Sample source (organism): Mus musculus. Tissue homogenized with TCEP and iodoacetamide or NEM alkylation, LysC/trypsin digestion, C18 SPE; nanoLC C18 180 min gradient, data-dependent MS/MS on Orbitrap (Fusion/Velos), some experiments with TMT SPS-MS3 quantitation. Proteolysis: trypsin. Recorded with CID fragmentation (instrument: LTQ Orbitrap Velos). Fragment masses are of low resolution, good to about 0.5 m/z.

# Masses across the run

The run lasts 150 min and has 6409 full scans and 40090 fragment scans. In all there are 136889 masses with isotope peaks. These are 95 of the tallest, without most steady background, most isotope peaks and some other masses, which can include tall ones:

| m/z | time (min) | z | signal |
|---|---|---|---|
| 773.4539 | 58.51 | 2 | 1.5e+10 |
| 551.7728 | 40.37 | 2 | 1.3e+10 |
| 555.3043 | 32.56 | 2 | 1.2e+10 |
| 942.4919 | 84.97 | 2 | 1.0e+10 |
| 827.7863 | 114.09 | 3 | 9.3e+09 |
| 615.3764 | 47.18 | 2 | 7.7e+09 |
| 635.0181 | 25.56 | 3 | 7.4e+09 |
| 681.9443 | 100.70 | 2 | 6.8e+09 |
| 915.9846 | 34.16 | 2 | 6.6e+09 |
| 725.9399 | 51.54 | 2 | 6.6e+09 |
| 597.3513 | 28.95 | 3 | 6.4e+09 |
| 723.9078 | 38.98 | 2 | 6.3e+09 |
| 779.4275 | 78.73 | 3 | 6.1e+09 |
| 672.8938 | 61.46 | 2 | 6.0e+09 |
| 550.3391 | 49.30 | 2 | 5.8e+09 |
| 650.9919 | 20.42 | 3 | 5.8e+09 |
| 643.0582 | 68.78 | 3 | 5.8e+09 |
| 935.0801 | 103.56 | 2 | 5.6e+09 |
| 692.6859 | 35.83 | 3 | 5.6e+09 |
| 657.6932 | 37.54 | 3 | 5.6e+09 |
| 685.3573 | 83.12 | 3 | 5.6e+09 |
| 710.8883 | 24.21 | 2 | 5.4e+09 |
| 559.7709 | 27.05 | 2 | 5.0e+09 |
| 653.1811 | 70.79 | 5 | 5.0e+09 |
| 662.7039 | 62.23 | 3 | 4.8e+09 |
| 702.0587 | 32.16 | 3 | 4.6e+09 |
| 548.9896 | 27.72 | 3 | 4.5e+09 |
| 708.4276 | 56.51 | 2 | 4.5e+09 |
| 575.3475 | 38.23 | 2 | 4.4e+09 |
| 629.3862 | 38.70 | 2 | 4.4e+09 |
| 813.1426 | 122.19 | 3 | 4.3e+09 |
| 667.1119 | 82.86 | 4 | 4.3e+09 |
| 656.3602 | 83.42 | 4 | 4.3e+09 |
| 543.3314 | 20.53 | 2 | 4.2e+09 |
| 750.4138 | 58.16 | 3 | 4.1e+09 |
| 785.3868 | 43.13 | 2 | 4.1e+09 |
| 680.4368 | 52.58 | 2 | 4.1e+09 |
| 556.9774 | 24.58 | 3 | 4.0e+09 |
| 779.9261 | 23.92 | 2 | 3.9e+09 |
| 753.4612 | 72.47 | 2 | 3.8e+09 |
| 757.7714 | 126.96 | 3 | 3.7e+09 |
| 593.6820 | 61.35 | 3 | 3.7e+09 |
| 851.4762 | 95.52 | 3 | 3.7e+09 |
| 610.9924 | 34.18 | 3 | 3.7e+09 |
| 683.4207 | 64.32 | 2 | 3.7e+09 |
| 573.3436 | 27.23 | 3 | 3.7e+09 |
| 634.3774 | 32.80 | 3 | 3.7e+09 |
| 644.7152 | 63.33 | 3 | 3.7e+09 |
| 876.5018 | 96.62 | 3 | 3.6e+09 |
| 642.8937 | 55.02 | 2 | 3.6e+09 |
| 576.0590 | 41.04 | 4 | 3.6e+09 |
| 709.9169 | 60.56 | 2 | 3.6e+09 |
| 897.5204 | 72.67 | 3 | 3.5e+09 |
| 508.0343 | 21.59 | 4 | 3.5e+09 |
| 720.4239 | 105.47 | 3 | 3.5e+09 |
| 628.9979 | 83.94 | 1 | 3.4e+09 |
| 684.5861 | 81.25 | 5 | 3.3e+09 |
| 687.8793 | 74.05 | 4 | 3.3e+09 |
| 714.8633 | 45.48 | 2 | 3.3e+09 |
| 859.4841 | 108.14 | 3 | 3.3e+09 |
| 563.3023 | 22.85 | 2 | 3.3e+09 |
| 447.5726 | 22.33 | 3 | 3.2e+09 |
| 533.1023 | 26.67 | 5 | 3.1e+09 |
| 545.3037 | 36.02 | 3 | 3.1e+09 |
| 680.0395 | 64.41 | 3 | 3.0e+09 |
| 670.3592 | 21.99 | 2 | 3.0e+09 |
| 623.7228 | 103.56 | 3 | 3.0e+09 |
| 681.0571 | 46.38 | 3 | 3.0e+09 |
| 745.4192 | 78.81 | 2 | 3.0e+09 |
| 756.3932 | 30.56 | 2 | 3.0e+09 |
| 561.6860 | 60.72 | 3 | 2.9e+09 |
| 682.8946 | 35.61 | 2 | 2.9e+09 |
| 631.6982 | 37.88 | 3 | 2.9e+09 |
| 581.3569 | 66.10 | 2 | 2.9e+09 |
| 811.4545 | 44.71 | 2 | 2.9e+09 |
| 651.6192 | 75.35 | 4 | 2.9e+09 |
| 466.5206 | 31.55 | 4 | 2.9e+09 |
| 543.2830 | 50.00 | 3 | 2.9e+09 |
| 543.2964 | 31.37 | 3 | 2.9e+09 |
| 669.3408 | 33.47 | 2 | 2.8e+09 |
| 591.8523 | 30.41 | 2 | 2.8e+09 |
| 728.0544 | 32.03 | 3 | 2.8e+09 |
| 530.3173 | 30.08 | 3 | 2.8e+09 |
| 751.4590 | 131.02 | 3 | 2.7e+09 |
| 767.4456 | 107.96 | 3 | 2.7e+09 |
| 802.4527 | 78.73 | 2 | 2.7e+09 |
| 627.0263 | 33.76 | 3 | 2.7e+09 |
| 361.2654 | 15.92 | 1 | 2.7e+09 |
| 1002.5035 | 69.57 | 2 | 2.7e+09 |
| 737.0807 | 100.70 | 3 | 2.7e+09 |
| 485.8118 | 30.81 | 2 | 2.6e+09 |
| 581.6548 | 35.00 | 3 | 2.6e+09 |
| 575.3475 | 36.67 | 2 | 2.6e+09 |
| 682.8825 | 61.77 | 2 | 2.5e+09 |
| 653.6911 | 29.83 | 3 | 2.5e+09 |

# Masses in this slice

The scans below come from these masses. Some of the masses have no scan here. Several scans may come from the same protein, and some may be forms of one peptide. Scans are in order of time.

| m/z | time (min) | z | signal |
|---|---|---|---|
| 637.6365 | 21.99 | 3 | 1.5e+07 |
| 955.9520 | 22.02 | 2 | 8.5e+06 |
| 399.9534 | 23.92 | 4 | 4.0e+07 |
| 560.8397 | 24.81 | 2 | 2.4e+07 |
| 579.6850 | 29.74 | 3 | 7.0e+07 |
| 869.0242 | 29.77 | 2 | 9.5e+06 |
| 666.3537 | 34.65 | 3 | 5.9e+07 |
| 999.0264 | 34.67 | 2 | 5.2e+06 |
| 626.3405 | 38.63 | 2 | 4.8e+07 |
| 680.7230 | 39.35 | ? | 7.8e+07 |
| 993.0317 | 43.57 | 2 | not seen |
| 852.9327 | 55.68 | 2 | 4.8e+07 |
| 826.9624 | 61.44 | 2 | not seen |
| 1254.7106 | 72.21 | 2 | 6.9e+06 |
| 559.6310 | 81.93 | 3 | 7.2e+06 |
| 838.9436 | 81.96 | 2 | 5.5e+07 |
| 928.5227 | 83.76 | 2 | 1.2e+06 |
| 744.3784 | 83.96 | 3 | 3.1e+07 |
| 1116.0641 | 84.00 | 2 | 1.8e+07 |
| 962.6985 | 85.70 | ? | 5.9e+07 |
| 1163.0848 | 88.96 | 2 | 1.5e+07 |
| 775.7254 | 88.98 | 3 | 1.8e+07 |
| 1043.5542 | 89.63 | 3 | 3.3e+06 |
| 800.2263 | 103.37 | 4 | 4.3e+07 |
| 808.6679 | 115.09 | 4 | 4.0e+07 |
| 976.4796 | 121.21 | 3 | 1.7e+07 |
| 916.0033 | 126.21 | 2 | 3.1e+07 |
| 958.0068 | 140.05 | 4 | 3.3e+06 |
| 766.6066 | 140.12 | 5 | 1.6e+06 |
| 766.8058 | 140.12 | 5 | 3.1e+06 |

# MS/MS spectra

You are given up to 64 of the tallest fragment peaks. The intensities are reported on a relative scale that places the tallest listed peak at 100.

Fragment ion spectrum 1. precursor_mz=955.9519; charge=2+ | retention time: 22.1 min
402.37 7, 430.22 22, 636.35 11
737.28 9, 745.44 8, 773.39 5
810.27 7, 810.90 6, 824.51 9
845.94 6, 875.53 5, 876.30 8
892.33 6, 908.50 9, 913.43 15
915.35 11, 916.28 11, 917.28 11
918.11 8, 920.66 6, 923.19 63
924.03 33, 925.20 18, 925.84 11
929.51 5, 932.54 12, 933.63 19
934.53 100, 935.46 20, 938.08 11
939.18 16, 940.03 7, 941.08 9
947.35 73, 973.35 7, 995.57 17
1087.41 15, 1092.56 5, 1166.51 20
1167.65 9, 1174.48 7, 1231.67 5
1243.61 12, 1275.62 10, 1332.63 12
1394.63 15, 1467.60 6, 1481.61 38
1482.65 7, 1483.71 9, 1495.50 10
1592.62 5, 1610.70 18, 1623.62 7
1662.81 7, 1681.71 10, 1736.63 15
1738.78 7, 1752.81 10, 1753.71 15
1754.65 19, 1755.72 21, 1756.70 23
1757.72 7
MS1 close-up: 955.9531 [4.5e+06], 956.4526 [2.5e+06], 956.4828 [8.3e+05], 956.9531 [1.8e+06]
Peak identities:
* 636.35 = y5+
* 737.28 = y6+
* 824.51 = y7+
* 995.57 = y9+
* 1166.51 = y11+
* 1394.63 = y12+
* 1481.61 = y13+
* 1610.70 = y14+
* 430.22 = b2+
* 745.44 = b4+
* 973.35 = b7+
* 1087.41 = b8+
* 1174.48 = b9+
* 1275.62 = b10+
* 1332.63 = b11+
* 1495.50 = b12+
* 1623.62 = b13+
* 1736.63 = b14+
* 1092.56 = y10-NH3+
* 1592.62 = y14-H2O+
* 402.37 = a2+
* 1467.60 = a12+
* 947.35 = parent-H2O++
* 1167.65 = y11+ isotope
* 1482.65 = y13+ isotope
Suggested sequence: [TMT6plex]-AESC[Nethylmaleimide]GNGNSTGYQIR - secure

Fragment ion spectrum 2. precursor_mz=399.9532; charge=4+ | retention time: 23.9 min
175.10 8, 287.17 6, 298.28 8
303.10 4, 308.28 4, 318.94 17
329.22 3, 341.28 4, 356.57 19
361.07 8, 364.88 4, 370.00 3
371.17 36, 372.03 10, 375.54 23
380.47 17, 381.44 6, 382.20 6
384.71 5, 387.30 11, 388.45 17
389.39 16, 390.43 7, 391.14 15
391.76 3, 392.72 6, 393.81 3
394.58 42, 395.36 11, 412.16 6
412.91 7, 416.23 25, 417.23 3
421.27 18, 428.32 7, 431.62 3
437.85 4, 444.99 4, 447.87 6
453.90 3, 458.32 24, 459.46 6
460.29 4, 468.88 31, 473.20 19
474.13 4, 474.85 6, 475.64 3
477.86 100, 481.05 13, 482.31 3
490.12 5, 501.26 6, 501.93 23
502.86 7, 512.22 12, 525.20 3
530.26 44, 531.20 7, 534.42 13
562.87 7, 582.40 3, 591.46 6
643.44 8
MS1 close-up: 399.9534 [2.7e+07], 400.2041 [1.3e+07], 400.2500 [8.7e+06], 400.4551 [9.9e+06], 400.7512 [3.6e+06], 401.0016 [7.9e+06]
Peak identities: nothing assigned
Suggested sequence: unknown

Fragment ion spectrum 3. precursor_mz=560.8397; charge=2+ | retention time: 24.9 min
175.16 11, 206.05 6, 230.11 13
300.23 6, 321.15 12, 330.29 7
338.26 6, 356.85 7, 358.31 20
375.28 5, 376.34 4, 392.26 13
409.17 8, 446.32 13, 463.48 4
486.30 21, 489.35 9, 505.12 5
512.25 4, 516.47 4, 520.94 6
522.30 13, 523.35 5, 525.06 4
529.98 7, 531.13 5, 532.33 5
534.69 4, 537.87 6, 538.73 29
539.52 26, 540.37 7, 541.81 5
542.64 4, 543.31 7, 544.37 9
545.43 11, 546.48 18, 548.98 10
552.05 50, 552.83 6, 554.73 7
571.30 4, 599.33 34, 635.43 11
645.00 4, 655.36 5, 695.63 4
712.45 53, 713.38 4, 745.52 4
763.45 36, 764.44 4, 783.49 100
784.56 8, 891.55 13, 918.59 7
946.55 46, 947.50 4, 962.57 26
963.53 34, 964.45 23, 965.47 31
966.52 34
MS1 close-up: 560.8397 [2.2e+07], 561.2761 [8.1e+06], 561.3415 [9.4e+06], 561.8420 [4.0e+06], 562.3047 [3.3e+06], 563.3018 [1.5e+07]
Peak identities:
* 175.16 = y1+
* 338.26 = y2+
* 409.17 = y3+
* 522.30 = y4+
* 635.43 = y5+
* 763.45 = y6+
* 358.31 = b1+
* 486.30 = b2+
* 599.33 = b3+
* 712.45 = b4+
* 783.49 = b5+
* 946.55 = b6+
* 321.15 = y2-NH3+
* 392.26 = y3-NH3+
* 330.29 = a1+
* 571.30 = a3+
* 918.59 = a6+
* 552.05 = parent-H2O++
* 523.35 = y4+ isotope
* 713.38 = b4+ isotope
* 764.44 = y6+ isotope
* 784.56 = b5+ isotope
* 947.50 = b6+ isotope
Suggested sequence: [TMT6plex]-QQLLAYR - secure

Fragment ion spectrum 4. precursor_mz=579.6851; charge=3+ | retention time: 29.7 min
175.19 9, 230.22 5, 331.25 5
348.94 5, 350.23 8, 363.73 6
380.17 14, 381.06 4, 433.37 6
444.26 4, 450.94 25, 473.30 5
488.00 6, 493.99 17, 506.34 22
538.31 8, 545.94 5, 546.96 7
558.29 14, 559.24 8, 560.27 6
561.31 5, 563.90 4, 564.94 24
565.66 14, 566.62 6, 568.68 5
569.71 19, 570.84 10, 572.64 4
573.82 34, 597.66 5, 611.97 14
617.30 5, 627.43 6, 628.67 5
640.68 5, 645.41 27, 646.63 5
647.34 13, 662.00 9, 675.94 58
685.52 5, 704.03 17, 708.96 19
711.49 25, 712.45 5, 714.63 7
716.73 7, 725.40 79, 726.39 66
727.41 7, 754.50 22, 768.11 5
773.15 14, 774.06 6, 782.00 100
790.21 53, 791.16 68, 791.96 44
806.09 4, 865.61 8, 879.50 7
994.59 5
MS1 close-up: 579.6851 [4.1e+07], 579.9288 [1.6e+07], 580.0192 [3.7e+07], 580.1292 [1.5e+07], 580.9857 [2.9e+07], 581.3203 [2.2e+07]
Peak identities:
* 175.19 = y1+
* 363.73 = y6++
* 546.96 = y9++
* 647.34 = y11++
* 704.03 = y12++
* 331.25 = b1+
* 444.26 = b2+
* 558.29 = b3+
* 645.41 = b4+
* 506.34 = b7++
* 611.97 = b9++
* 675.94 = b10++
* 725.40 = b11++
* 782.00 = b12++
* 627.43 = b4-H2O+
* 773.15 = b12-H2O++
* 573.82 = parent-H2O+++
Suggested sequence: [TMT6plex]-TINSPLRPNQVIR - secure

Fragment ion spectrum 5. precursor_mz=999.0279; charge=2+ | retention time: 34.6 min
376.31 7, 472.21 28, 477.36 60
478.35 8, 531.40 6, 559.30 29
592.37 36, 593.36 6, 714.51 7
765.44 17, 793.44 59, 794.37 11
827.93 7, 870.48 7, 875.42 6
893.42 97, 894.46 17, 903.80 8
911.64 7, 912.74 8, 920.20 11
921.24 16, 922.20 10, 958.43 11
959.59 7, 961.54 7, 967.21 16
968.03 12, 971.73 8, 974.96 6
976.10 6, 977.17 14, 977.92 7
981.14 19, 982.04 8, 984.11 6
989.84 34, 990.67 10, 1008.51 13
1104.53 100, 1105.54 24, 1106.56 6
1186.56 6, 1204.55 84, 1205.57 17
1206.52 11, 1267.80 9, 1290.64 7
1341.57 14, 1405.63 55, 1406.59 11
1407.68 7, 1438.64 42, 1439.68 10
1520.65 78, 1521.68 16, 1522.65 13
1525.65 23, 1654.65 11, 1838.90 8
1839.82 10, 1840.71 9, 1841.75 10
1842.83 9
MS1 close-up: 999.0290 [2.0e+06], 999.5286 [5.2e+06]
Peak identities:
* 376.31 = y1+
* 477.36 = y2+
* 592.37 = y3+
* 893.42 = y5+
* 1008.51 = y6+
* 1204.55 = y8+
* 1341.57 = y9+
* 1438.64 = y10+
* 1525.65 = y11+
* 1654.65 = y12+
* 827.93 = y12++
* 472.21 = b2+
* 559.30 = b3+
* 793.44 = b5+
* 1104.53 = b8+
* 1290.64 = b9+
* 1405.63 = b10+
* 1520.65 = b11+
* 875.42 = y5-H2O+
* 1186.56 = y8-H2O+
* 531.40 = a3+
* 765.44 = a5+
* 961.54 = a7+
* 989.84 = parent-H2O++
* 478.35 = y2+ isotope
* 593.36 = y3+ isotope
* 794.37 = b5+ isotope
* 894.46 = y5+ isotope
* 1105.54 = b8+ isotope
* 1205.57 = y8+ isotope
* 1406.59 = b10+ isotope
* 1439.68 = y10+ isotope
* 1521.68 = b11+ isotope
Suggested sequence: [TMT6plex]-IESPHPVDWDDTK[TMT6plex] - secure

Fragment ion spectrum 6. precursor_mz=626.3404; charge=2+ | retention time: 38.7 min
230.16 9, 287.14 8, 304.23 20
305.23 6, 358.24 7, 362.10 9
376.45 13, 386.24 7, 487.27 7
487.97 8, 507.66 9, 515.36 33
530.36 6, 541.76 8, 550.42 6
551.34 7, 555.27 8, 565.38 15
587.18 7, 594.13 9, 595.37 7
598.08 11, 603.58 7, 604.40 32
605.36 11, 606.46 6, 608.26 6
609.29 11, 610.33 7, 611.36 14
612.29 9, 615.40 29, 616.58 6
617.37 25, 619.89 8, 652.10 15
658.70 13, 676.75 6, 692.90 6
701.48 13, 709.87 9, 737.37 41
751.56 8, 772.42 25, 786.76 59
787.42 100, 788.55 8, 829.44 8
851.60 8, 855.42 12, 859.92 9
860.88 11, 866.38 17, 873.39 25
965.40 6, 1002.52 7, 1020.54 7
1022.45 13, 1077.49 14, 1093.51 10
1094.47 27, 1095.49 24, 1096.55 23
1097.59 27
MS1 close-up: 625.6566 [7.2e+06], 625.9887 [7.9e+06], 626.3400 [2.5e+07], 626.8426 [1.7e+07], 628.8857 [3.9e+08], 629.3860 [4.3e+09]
Peak identities:
* 551.34 = y5+
* 737.37 = y6+
* 866.38 = y7+
* 965.40 = y8+
* 287.14 = b1+
* 386.24 = b2+
* 515.36 = b3+
* 701.48 = b4+
* 772.42 = b5+
* 873.39 = b6+
* 1020.54 = b7+
* 1077.49 = b8+
* 362.10 = y3-NH3+
* 855.42 = b6-H2O+
* 1002.52 = b7-H2O+
* 358.24 = a2+
* 487.27 = a3+
* 617.37 = parent-H2O++
Suggested sequence: [TMT6plex]-GVEWATFGR - secure

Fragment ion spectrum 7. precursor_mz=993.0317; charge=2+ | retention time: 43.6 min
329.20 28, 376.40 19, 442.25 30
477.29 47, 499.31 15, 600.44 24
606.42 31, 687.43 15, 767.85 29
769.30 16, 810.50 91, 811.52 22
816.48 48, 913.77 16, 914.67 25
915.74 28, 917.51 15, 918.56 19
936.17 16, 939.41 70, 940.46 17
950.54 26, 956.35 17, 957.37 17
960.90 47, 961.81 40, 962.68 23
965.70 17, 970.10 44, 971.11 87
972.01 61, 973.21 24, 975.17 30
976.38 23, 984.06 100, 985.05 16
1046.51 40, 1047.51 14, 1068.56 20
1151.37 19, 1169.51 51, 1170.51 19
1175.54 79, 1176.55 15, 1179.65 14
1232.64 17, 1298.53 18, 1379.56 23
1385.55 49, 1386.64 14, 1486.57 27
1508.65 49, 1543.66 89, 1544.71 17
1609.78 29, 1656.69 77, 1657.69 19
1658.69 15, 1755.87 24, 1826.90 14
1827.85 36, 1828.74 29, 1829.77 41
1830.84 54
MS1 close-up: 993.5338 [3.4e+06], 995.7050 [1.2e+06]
Peak identities:
* 376.40 = y1+
* 477.29 = y2+
* 606.42 = y3+
* 810.50 = y5+
* 939.41 = y6+
* 1068.56 = y7+
* 1169.51 = y8+
* 1298.53 = y9+
* 1385.55 = y10+
* 1486.57 = y11+
* 1543.66 = y12+
* 1656.69 = y13+
* 329.20 = b1+
* 442.25 = b2+
* 499.31 = b3+
* 600.44 = b4+
* 687.43 = b5+
* 816.48 = b6+
* 917.51 = b7+
* 1046.51 = b8+
* 1175.54 = b9+
* 1232.64 = b10+
* 1379.56 = b11+
* 1508.65 = b12+
* 1609.78 = b13+
* 984.06 = parent-H2O++
* 811.52 = y5+ isotope
* 940.46 = y6+ isotope
* 1047.51 = b8+ isotope
* 1170.51 = y8+ isotope
* 1176.55 = b9+ isotope
* 1386.64 = y10+ isotope
* 1544.71 = y12+ isotope
* 1657.69 = y13+ isotope
Suggested sequence: [TMT6plex]-VLGTSETEEGFETK[TMT6plex] - secure

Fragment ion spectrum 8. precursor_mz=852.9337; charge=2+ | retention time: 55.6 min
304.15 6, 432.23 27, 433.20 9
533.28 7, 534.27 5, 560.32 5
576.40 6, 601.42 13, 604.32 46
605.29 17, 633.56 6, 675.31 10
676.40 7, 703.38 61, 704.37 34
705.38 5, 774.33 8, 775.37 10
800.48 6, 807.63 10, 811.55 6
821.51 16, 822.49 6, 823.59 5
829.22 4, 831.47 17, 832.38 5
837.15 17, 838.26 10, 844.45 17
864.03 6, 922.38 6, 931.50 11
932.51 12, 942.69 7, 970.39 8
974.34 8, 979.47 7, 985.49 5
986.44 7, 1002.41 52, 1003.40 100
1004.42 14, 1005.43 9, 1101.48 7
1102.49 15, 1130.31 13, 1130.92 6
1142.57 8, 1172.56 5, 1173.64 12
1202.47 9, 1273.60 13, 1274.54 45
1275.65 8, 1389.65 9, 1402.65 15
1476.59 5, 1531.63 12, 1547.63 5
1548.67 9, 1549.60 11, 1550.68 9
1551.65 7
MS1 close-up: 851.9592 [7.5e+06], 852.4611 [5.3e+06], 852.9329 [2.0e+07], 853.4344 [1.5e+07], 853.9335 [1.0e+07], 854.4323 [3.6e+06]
Peak identities:
* 304.15 = y2+
* 433.20 = y3+
* 774.33 = y6+
* 1002.41 = y8+
* 1101.48 = y9+
* 1172.56 = y10+
* 1273.60 = y11+
* 432.23 = b2+
* 533.28 = b3+
* 604.32 = b4+
* 703.38 = b5+
* 800.48 = b6+
* 931.50 = b7+
* 985.49 = y8-NH3+
* 576.40 = a4+
* 675.31 = a5+
* 605.29 = b4+ isotope
* 704.37 = b5+ isotope
Suggested sequence: [TMT6plex]-SDTAVPMPLMEER - secure

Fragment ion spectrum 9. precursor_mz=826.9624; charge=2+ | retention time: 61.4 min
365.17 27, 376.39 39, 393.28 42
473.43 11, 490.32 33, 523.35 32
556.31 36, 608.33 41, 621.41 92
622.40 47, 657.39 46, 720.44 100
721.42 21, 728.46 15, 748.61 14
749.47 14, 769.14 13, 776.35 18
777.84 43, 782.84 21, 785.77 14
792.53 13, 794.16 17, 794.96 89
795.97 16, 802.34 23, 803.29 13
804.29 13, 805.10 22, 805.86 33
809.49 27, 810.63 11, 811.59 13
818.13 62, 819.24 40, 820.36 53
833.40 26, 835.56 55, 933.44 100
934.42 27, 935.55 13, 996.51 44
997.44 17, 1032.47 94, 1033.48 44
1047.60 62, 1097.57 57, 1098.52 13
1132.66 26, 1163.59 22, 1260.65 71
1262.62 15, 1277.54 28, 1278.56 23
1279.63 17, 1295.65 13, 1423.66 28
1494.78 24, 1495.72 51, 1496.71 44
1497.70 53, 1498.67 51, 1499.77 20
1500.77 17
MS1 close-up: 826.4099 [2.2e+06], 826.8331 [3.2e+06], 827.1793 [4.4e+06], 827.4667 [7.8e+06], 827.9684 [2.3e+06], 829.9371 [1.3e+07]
Peak identities:
* 376.39 = y1+
* 490.32 = y2+
* 621.41 = y3+
* 720.44 = y4+
* 833.40 = y5+
* 996.51 = y6+
* 1097.57 = y7+
* 1260.65 = y8+
* 393.28 = b1+
* 556.31 = b2+
* 657.39 = b3+
* 820.36 = b4+
* 933.44 = b5+
* 1032.47 = b6+
* 1163.59 = b7+
* 1277.54 = b8+
* 802.34 = b4-H2O+
* 365.17 = a1+
* 818.13 = parent-H2O++
* 622.40 = y3+ isotope
* 721.42 = y4+ isotope
* 803.29 = b4-H2O+ isotope
* 934.42 = b5+ isotope
* 997.44 = y6+ isotope
* 1033.48 = b6+ isotope
* 1098.52 = y7+ isotope
* 1278.56 = b8+ isotope
Suggested sequence: [TMT6plex]-YYTYLVMNK[TMT6plex] - secure

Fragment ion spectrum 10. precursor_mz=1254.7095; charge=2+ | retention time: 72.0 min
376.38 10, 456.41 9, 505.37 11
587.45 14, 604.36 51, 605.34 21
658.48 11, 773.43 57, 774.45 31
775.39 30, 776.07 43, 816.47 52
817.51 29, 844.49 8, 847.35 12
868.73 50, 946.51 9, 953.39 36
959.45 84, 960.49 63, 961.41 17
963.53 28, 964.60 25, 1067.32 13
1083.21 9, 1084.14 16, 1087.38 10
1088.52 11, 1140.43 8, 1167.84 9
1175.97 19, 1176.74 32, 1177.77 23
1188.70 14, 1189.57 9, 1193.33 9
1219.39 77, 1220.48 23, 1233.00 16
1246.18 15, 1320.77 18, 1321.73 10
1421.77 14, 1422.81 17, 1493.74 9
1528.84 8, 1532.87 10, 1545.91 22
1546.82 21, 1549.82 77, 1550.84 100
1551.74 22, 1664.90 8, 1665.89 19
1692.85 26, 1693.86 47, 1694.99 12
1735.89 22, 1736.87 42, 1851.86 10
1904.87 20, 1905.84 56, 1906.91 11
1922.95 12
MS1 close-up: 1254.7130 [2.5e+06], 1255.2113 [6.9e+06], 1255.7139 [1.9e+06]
Peak identities:
* 376.38 = y1+
* 505.37 = y2+
* 604.36 = y3+
* 816.47 = y5+
* 963.53 = y6+
* 1320.77 = y7+
* 1421.77 = y8+
* 1549.82 = y10+
* 1664.90 = y11+
* 1735.89 = y12+
* 868.73 = y12++
* 456.41 = b2+
* 587.45 = b3+
* 658.48 = b4+
* 773.43 = b5+
* 844.49 = b6+
* 959.45 = b7+
* 1188.70 = b10+
* 1545.91 = b11+
* 1692.85 = b12+
* 946.51 = y6-NH3+
* 1532.87 = y10-NH3+
* 1528.84 = b11-NH3+
* 605.34 = y3+ isotope
* 774.45 = b5+ isotope
* 817.51 = y5+ isotope
* 960.49 = b7+ isotope
* 1189.57 = b10+ isotope
* 1321.73 = y7+ isotope
* 1546.82 = b11+ isotope
Suggested sequence: [TMT6plex]-ILMADADGATK[TMT6plex]FPDVEK[TMT6plex] - secure

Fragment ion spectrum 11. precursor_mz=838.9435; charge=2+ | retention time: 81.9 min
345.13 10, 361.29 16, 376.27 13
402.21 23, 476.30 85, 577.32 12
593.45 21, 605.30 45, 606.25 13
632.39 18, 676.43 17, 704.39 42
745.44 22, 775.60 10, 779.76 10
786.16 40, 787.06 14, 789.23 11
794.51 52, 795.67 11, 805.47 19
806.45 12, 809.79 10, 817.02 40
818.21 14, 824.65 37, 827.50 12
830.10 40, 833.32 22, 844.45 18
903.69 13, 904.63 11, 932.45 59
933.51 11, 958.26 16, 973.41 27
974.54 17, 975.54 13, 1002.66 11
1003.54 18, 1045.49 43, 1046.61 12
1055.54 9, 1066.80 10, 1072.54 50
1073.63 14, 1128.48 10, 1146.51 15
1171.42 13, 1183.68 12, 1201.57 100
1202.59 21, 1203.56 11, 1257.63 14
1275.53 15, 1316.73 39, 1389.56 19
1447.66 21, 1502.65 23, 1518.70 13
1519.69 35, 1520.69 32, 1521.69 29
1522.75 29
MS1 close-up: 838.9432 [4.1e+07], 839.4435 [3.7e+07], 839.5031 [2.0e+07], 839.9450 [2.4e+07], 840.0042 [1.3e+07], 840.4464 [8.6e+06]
Peak identities:
* 402.21 = y3+
* 632.39 = y5+
* 745.44 = y6+
* 844.45 = y7+
* 973.41 = y8+
* 1072.54 = y9+
* 1201.57 = y10+
* 1316.73 = y11+
* 361.29 = b1+
* 476.30 = b2+
* 605.30 = b3+
* 704.39 = b4+
* 833.32 = b5+
* 932.45 = b6+
* 1045.49 = b7+
* 1146.51 = b8+
* 1275.53 = b9+
* 1389.56 = b10+
* 1502.65 = b11+
* 1055.54 = y9-NH3+
* 1128.48 = b8-H2O+
* 1257.63 = b9-H2O+
* 577.32 = a3+
* 830.10 = parent-H2O++
* 606.25 = b3+ isotope
* 933.51 = b6+ isotope
* 974.54 = y8+ isotope
* 1046.61 = b7+ isotope
* 1073.63 = y9+ isotope
* 1202.59 = y10+ isotope
Suggested sequence: [TMT6plex]-MDEVEVLTENLR - secure

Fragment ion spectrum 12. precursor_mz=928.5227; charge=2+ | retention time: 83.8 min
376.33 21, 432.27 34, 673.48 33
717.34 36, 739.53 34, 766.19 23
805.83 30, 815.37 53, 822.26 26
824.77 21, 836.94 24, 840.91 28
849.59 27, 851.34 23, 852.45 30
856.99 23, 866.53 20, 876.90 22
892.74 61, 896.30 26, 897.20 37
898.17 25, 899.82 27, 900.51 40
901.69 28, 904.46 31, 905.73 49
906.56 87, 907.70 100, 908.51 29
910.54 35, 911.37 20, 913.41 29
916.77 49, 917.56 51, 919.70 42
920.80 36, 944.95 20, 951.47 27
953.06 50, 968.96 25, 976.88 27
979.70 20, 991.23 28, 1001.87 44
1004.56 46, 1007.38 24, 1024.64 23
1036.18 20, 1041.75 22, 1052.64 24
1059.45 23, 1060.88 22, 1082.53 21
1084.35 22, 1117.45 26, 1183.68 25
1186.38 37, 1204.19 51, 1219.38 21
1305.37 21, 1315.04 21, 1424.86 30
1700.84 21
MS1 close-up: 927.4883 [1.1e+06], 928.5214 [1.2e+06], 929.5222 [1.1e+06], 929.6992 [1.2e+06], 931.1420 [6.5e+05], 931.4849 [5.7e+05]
Peak identities:
* 376.33 = y1+
* 739.53 = y4+
* 852.45 = y5+
* 951.47 = y6+
* 1052.64 = y7+
* 1183.68 = y8+
* 1424.86 = y10+
* 432.27 = b2+
* 673.48 = b4+
* 905.73 = b6+
* 1004.56 = b7+
* 1117.45 = b8+
* 919.70 = parent-H2O++
Suggested sequence: [TMT6plex]-SDLQMTVLSFEK[TMT6plex] - secure

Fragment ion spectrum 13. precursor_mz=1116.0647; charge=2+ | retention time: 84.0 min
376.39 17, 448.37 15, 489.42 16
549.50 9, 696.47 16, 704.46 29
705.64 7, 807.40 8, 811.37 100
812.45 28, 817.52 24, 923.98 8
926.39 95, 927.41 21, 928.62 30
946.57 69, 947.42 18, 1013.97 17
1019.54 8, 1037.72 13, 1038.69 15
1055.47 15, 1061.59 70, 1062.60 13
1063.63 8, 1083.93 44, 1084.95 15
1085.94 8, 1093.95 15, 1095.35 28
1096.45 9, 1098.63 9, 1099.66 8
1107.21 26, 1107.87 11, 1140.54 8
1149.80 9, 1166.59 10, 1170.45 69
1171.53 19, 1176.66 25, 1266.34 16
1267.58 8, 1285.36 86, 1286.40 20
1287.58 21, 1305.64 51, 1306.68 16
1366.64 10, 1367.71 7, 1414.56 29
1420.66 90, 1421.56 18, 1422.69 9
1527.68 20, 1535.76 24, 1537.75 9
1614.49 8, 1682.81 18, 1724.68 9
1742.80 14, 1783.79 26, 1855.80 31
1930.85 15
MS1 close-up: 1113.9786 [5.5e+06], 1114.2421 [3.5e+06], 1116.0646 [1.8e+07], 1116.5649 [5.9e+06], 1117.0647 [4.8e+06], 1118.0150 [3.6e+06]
Peak identities:
* 376.39 = y1+
* 489.42 = y2+
* 704.46 = y4+
* 817.52 = y5+
* 946.57 = y6+
* 1061.59 = y7+
* 1176.66 = y8+
* 1305.64 = y9+
* 1420.66 = y10+
* 1535.76 = y11+
* 1682.81 = y12+
* 1783.79 = y13+
* 1930.85 = y14+
* 448.37 = b2+
* 696.47 = b4+
* 811.37 = b5+
* 926.39 = b6+
* 1055.47 = b7+
* 1170.45 = b8+
* 1285.36 = b9+
* 1414.56 = b10+
* 1527.68 = b11+
* 1742.80 = b13+
* 1855.80 = b14+
* 1287.58 = y9-H2O+
* 1724.68 = b13-H2O+
* 1107.21 = parent-H2O++
* 705.64 = y4+ isotope
* 812.45 = b5+ isotope
* 927.41 = b6+ isotope
* 947.42 = y6+ isotope
* 1062.60 = y7+ isotope
* 1171.53 = b8+ isotope
* 1286.40 = b9+ isotope
* 1306.68 = y9+ isotope
* 1421.56 = y10+ isotope
Suggested sequence: [TMT6plex]-AFTFDDEDDELSQLK[TMT6plex] - secure

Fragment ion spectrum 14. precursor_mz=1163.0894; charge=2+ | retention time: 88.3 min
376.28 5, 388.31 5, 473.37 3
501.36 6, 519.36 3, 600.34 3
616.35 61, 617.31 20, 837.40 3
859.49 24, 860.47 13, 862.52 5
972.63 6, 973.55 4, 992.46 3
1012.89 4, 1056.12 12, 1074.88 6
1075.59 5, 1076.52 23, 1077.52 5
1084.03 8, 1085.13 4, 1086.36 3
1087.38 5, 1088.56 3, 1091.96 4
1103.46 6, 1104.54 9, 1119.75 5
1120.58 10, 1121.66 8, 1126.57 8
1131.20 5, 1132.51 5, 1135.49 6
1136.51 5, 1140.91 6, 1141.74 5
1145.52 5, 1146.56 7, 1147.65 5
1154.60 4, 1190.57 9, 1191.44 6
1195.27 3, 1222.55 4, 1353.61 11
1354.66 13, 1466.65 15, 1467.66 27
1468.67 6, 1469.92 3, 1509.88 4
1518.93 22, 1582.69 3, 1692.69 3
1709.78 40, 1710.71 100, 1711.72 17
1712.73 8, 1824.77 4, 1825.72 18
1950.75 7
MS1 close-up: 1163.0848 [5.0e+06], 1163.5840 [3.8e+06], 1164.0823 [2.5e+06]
Peak identities:
* 376.28 = y1+
* 1103.46 = y6+
* 1190.57 = y7+
* 1353.61 = y8+
* 1466.65 = y9+
* 1709.78 = y12+
* 1824.77 = y13+
* 1012.89 = y15++
* 388.31 = b2+
* 501.36 = b3+
* 616.35 = b4+
* 859.49 = b7+
* 972.63 = b8+
* 1135.49 = b9+
* 1222.55 = b10+
* 1692.69 = y12-NH3+
* 473.37 = a3+
* 617.31 = b4+ isotope
* 860.47 = b7+ isotope
* 973.55 = b8+ isotope
* 1136.51 = b9+ isotope
* 1191.44 = y7+ isotope
Suggested sequence: [TMT6plex]-ASLN[Deamidated]GADIYSGC[Nethylmaleimide]C[Nethylmaleimide]TLK[TMT6plex] - secure

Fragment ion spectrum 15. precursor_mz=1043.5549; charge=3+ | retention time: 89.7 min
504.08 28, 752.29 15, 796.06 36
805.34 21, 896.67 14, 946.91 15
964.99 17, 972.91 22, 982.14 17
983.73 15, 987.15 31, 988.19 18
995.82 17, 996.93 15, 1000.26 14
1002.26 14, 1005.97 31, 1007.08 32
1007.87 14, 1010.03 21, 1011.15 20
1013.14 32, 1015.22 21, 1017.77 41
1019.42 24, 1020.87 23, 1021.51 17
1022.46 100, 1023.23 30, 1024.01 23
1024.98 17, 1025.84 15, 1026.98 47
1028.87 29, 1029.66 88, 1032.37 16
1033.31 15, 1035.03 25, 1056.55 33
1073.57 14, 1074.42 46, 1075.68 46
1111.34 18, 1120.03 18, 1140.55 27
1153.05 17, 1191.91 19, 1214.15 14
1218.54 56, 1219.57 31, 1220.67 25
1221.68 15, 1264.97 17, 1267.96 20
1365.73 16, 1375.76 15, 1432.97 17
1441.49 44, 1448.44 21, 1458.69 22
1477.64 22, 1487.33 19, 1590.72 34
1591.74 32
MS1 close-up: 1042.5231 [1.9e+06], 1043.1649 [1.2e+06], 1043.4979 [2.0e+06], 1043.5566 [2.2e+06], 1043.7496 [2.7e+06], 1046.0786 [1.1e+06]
Peak identities: nothing assigned
Suggested sequence: not identified

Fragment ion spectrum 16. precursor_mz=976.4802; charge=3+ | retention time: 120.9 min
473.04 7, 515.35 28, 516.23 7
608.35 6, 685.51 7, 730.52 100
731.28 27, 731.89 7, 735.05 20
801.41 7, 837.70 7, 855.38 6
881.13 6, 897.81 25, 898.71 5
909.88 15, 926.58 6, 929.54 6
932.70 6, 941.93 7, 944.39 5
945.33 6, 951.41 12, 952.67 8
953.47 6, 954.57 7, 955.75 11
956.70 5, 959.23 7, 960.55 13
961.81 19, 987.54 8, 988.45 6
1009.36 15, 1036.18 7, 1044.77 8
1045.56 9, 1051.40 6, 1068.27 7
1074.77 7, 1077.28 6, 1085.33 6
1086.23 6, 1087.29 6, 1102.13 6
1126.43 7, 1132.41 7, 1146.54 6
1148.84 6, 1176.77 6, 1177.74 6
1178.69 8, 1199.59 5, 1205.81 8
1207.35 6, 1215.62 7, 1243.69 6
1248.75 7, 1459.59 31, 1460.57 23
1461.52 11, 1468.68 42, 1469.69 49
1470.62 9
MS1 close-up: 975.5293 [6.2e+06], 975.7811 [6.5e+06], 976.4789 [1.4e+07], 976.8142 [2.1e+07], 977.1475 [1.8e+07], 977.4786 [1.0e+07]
Peak identities:
* 987.54 = y6+
* 1215.62 = y7+
* 1459.59 = y9+
* 730.52 = y9++
* 959.23 = y13++
* 1207.35 = y17++
* 515.35 = b3+
* 685.51 = b10++
* 1468.68 = b11+
* 735.05 = b11++
* 516.23 = b3+ isotope
* 1460.57 = y9+ isotope
Suggested sequence: [TMT6plex]-SVVPWVNDQDVPFC[Nethylmaleimide]PDC[Nethylmaleimide]GNK[TMT6plex] - probable

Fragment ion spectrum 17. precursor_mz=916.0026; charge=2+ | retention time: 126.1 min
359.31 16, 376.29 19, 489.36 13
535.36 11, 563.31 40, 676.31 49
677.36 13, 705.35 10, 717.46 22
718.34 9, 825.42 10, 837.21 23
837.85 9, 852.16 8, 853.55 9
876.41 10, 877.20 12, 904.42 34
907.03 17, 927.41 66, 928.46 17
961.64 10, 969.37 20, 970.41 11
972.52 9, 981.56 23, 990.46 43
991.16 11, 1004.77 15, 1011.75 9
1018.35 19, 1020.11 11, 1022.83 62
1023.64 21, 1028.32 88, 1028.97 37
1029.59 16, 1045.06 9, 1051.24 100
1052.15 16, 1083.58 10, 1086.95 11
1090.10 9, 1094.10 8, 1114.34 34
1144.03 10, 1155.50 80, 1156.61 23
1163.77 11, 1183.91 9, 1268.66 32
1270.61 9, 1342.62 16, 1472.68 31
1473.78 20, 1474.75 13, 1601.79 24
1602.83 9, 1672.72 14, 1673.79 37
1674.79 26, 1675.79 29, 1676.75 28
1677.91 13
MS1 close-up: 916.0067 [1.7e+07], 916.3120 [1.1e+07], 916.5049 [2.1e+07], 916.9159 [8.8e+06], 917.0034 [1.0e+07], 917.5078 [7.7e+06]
Peak identities:
* 376.29 = y1+
* 489.36 = y2+
* 717.46 = y3+
* 927.41 = y5+
* 1155.50 = y6+
* 1268.66 = y7+
* 1472.68 = y9+
* 563.31 = b3+
* 676.31 = b4+
* 904.42 = b5+
* 1342.62 = b8+
* 535.36 = a3+
* 876.41 = a5+
* 907.03 = parent-H2O++
* 677.36 = b4+ isotope
* 718.34 = y3+ isotope
* 928.46 = y5+ isotope
* 1156.61 = y6+ isotope
* 1473.78 = y9+ isotope
Suggested sequence: [TMT6plex]-EGFLC[Nethylmaleimide]PLC[Nethylmaleimide]LK[TMT6plex] - secure

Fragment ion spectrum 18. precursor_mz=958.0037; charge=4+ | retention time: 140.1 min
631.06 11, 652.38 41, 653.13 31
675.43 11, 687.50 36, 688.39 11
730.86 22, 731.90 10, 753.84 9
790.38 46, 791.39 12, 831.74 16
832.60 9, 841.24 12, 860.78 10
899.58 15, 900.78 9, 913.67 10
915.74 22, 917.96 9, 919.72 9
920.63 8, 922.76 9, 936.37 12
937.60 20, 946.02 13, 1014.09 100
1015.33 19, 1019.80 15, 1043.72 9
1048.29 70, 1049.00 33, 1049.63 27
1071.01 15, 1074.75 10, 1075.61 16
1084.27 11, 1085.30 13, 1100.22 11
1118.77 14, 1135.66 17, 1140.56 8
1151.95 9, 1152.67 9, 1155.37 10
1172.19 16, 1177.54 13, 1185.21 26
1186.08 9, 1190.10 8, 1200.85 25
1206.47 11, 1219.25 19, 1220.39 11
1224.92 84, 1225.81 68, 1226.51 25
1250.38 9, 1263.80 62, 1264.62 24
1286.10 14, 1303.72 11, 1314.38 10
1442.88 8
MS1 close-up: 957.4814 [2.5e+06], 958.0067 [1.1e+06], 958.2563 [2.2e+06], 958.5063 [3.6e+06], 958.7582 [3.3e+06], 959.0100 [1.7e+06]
Peak identities:
* 687.50 = y4+
* 899.58 = y6+
* 1303.72 = y9+
* 652.38 = y9++
* 1185.21 = y17++
* 1014.09 = y21+++
* 675.43 = b4+
* 790.38 = b5+
* 631.06 = b7++
* 730.86 = b9++
* 841.24 = b11++
* 1019.80 = b13++
* 1084.27 = b14++
* 1140.56 = b15++
* 1206.47 = b16++
* 1263.80 = b17++
* 1314.38 = b18++
* 1048.29 = b22+++
* 1442.88 = b9-H2O+
* 688.39 = y4+ isotope
* 791.39 = b5+ isotope
* 900.78 = y6+ isotope
Suggested sequence: [TMT6plex]-SQMVDLK[TMT6plex]AEGYC[Nethylmaleimide]EELMDTFRPDIVVK[TMT6plex] - secure

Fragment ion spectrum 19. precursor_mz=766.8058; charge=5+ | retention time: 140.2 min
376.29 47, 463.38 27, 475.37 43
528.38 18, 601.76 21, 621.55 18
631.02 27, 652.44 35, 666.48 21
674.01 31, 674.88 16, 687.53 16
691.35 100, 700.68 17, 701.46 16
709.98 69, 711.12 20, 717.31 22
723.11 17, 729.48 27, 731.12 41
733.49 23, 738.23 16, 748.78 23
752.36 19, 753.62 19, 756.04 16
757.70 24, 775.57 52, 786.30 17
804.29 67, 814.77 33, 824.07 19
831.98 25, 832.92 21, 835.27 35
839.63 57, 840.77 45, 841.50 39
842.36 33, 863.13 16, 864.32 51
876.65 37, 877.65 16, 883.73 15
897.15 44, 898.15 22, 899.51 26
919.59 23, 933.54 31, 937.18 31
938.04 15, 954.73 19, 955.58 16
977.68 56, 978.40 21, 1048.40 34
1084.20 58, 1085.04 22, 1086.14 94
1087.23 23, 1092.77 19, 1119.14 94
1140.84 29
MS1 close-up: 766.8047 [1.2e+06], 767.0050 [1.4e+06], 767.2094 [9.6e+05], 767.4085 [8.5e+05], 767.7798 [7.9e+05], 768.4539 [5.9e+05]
Peak identities:
* 376.29 = y1+
* 475.37 = y2+
* 687.53 = y4+
* 899.51 = y6+
* 528.38 = y7++
* 652.44 = y9++
* 709.98 = y10++
* 775.57 = y11++
* 717.31 = y15+++
* 631.02 = b7++
* 666.48 = b8++
* 731.12 = b9++
* 1084.20 = b14++
* 1140.84 = b15++
* 977.68 = b20+++
* 1048.40 = b22+++
* 1086.14 = b23+++
* 1119.14 = b24+++
* 831.98 = y12++ or b11-H2O++
Suggested sequence: [TMT6plex]-SQMVDLK[TMT6plex]AEGYC[Nethylmaleimide]EELMDTFRPDIVVK[TMT6plex] picked at isotope +1 - secure

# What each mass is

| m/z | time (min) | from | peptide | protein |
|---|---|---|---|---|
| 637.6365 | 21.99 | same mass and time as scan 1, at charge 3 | [TMT6plex]-AESC[Nethylmaleimide]GNGNSTGYQIR | Dhx36 |
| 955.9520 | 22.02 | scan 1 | [TMT6plex]-AESC[Nethylmaleimide]GNGNSTGYQIR | Dhx36 |
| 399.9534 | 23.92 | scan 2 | unlabelled | - |
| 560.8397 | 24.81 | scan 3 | [TMT6plex]-QQLLAYR | Vipas39 |
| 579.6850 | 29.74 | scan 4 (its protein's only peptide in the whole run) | [TMT6plex]-TINSPLRPNQVIR | C1qb (rests on one peptide) |
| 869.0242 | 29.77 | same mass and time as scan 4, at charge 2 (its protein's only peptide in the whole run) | [TMT6plex]-TINSPLRPNQVIR | C1qb (rests on one peptide) |
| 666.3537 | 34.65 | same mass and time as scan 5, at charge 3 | [TMT6plex]-IESPHPVDWDDTK[TMT6plex] | Dhx36 |
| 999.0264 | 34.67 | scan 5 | [TMT6plex]-IESPHPVDWDDTK[TMT6plex] | Dhx36 |
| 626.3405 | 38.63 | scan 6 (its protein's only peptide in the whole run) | [TMT6plex]-GVEWATFGR | Elp2 (rests on one peptide) |
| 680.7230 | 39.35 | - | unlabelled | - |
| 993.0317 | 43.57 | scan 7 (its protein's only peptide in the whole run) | [TMT6plex]-VLGTSETEEGFETK[TMT6plex] | Rab11fip5 (rests on one peptide) |
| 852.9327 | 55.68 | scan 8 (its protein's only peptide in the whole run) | [TMT6plex]-SDTAVPMPLMEER | QNG1 (rests on one peptide) |
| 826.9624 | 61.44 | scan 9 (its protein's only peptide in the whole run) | [TMT6plex]-YYTYLVMNK[TMT6plex] | C3 (rests on one peptide) |
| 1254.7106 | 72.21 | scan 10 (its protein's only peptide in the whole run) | [TMT6plex]-ILMADADGATK[TMT6plex]FPDVEK[TMT6plex] | Alg5 (rests on one peptide) |
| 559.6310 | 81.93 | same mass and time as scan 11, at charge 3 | [TMT6plex]-MDEVEVLTENLR | Rbsn |
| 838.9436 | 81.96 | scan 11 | [TMT6plex]-MDEVEVLTENLR | Rbsn |
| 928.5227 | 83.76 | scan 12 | [TMT6plex]-SDLQMTVLSFEK[TMT6plex] | Uba6 |
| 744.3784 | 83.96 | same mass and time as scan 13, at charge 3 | [TMT6plex]-AFTFDDEDDELSQLK[TMT6plex] | Vipas39 |
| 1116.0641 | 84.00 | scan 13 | [TMT6plex]-AFTFDDEDDELSQLK[TMT6plex] | Vipas39 |
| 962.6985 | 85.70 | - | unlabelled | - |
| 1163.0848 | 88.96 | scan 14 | [TMT6plex]-ASLN[Deamidated]GADIYSGC[Nethylmaleimide]C[Nethylmaleimide]TLK[TMT6plex] | Hnrnpl |
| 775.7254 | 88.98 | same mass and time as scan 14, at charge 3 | [TMT6plex]-ASLN[Deamidated]GADIYSGC[Nethylmaleimide]C[Nethylmaleimide]TLK[TMT6plex] | Hnrnpl |
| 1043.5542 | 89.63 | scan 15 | unlabelled | - |
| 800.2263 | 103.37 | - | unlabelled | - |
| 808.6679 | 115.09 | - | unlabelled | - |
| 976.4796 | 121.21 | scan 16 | [TMT6plex]-SVVPWVNDQDVPFC[Nethylmaleimide]PDC[Nethylmaleimide]GNK[TMT6plex] | Rbsn |
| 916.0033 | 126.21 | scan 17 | [TMT6plex]-EGFLC[Nethylmaleimide]PLC[Nethylmaleimide]LK[TMT6plex] | Rbsn |
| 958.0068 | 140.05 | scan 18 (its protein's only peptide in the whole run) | [TMT6plex]-SQMVDLK[TMT6plex]AEGYC[Nethylmaleimide]EELMDTFRPDIVVK[TMT6plex] | Fbxo6 (rests on one peptide) |
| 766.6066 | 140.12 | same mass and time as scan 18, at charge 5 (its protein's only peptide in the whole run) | [TMT6plex]-SQMVDLK[TMT6plex]AEGYC[Nethylmaleimide]EELMDTFRPDIVVK[TMT6plex] | Fbxo6 (rests on one peptide) |
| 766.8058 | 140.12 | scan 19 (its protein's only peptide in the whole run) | [TMT6plex]-SQMVDLK[TMT6plex]AEGYC[Nethylmaleimide]EELMDTFRPDIVVK[TMT6plex] picked at isotope +1 | Fbxo6 (rests on one peptide) |

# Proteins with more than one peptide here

- Scans 1 and 5: 2 peptides of ATP-dependent DNA/RNA helicase DHX36 (Dhx36, Q8VHK9). These scans cover residues 274-288 and 954-966 of its 1001 residues.
- Scans 3 and 13: 2 peptides of Spermatogenesis-defective protein 39 homolog (Vipas39, Q8BGQ1). These scans cover residues 19-33 and 459-465 of its 491 residues.
- Scans 11, 16 and 17: 3 peptides of Rabenosyn-5 (Rbsn, Q80Y56). These scans cover residues 12-21, 149-168 and 758-769 of its 783 residues.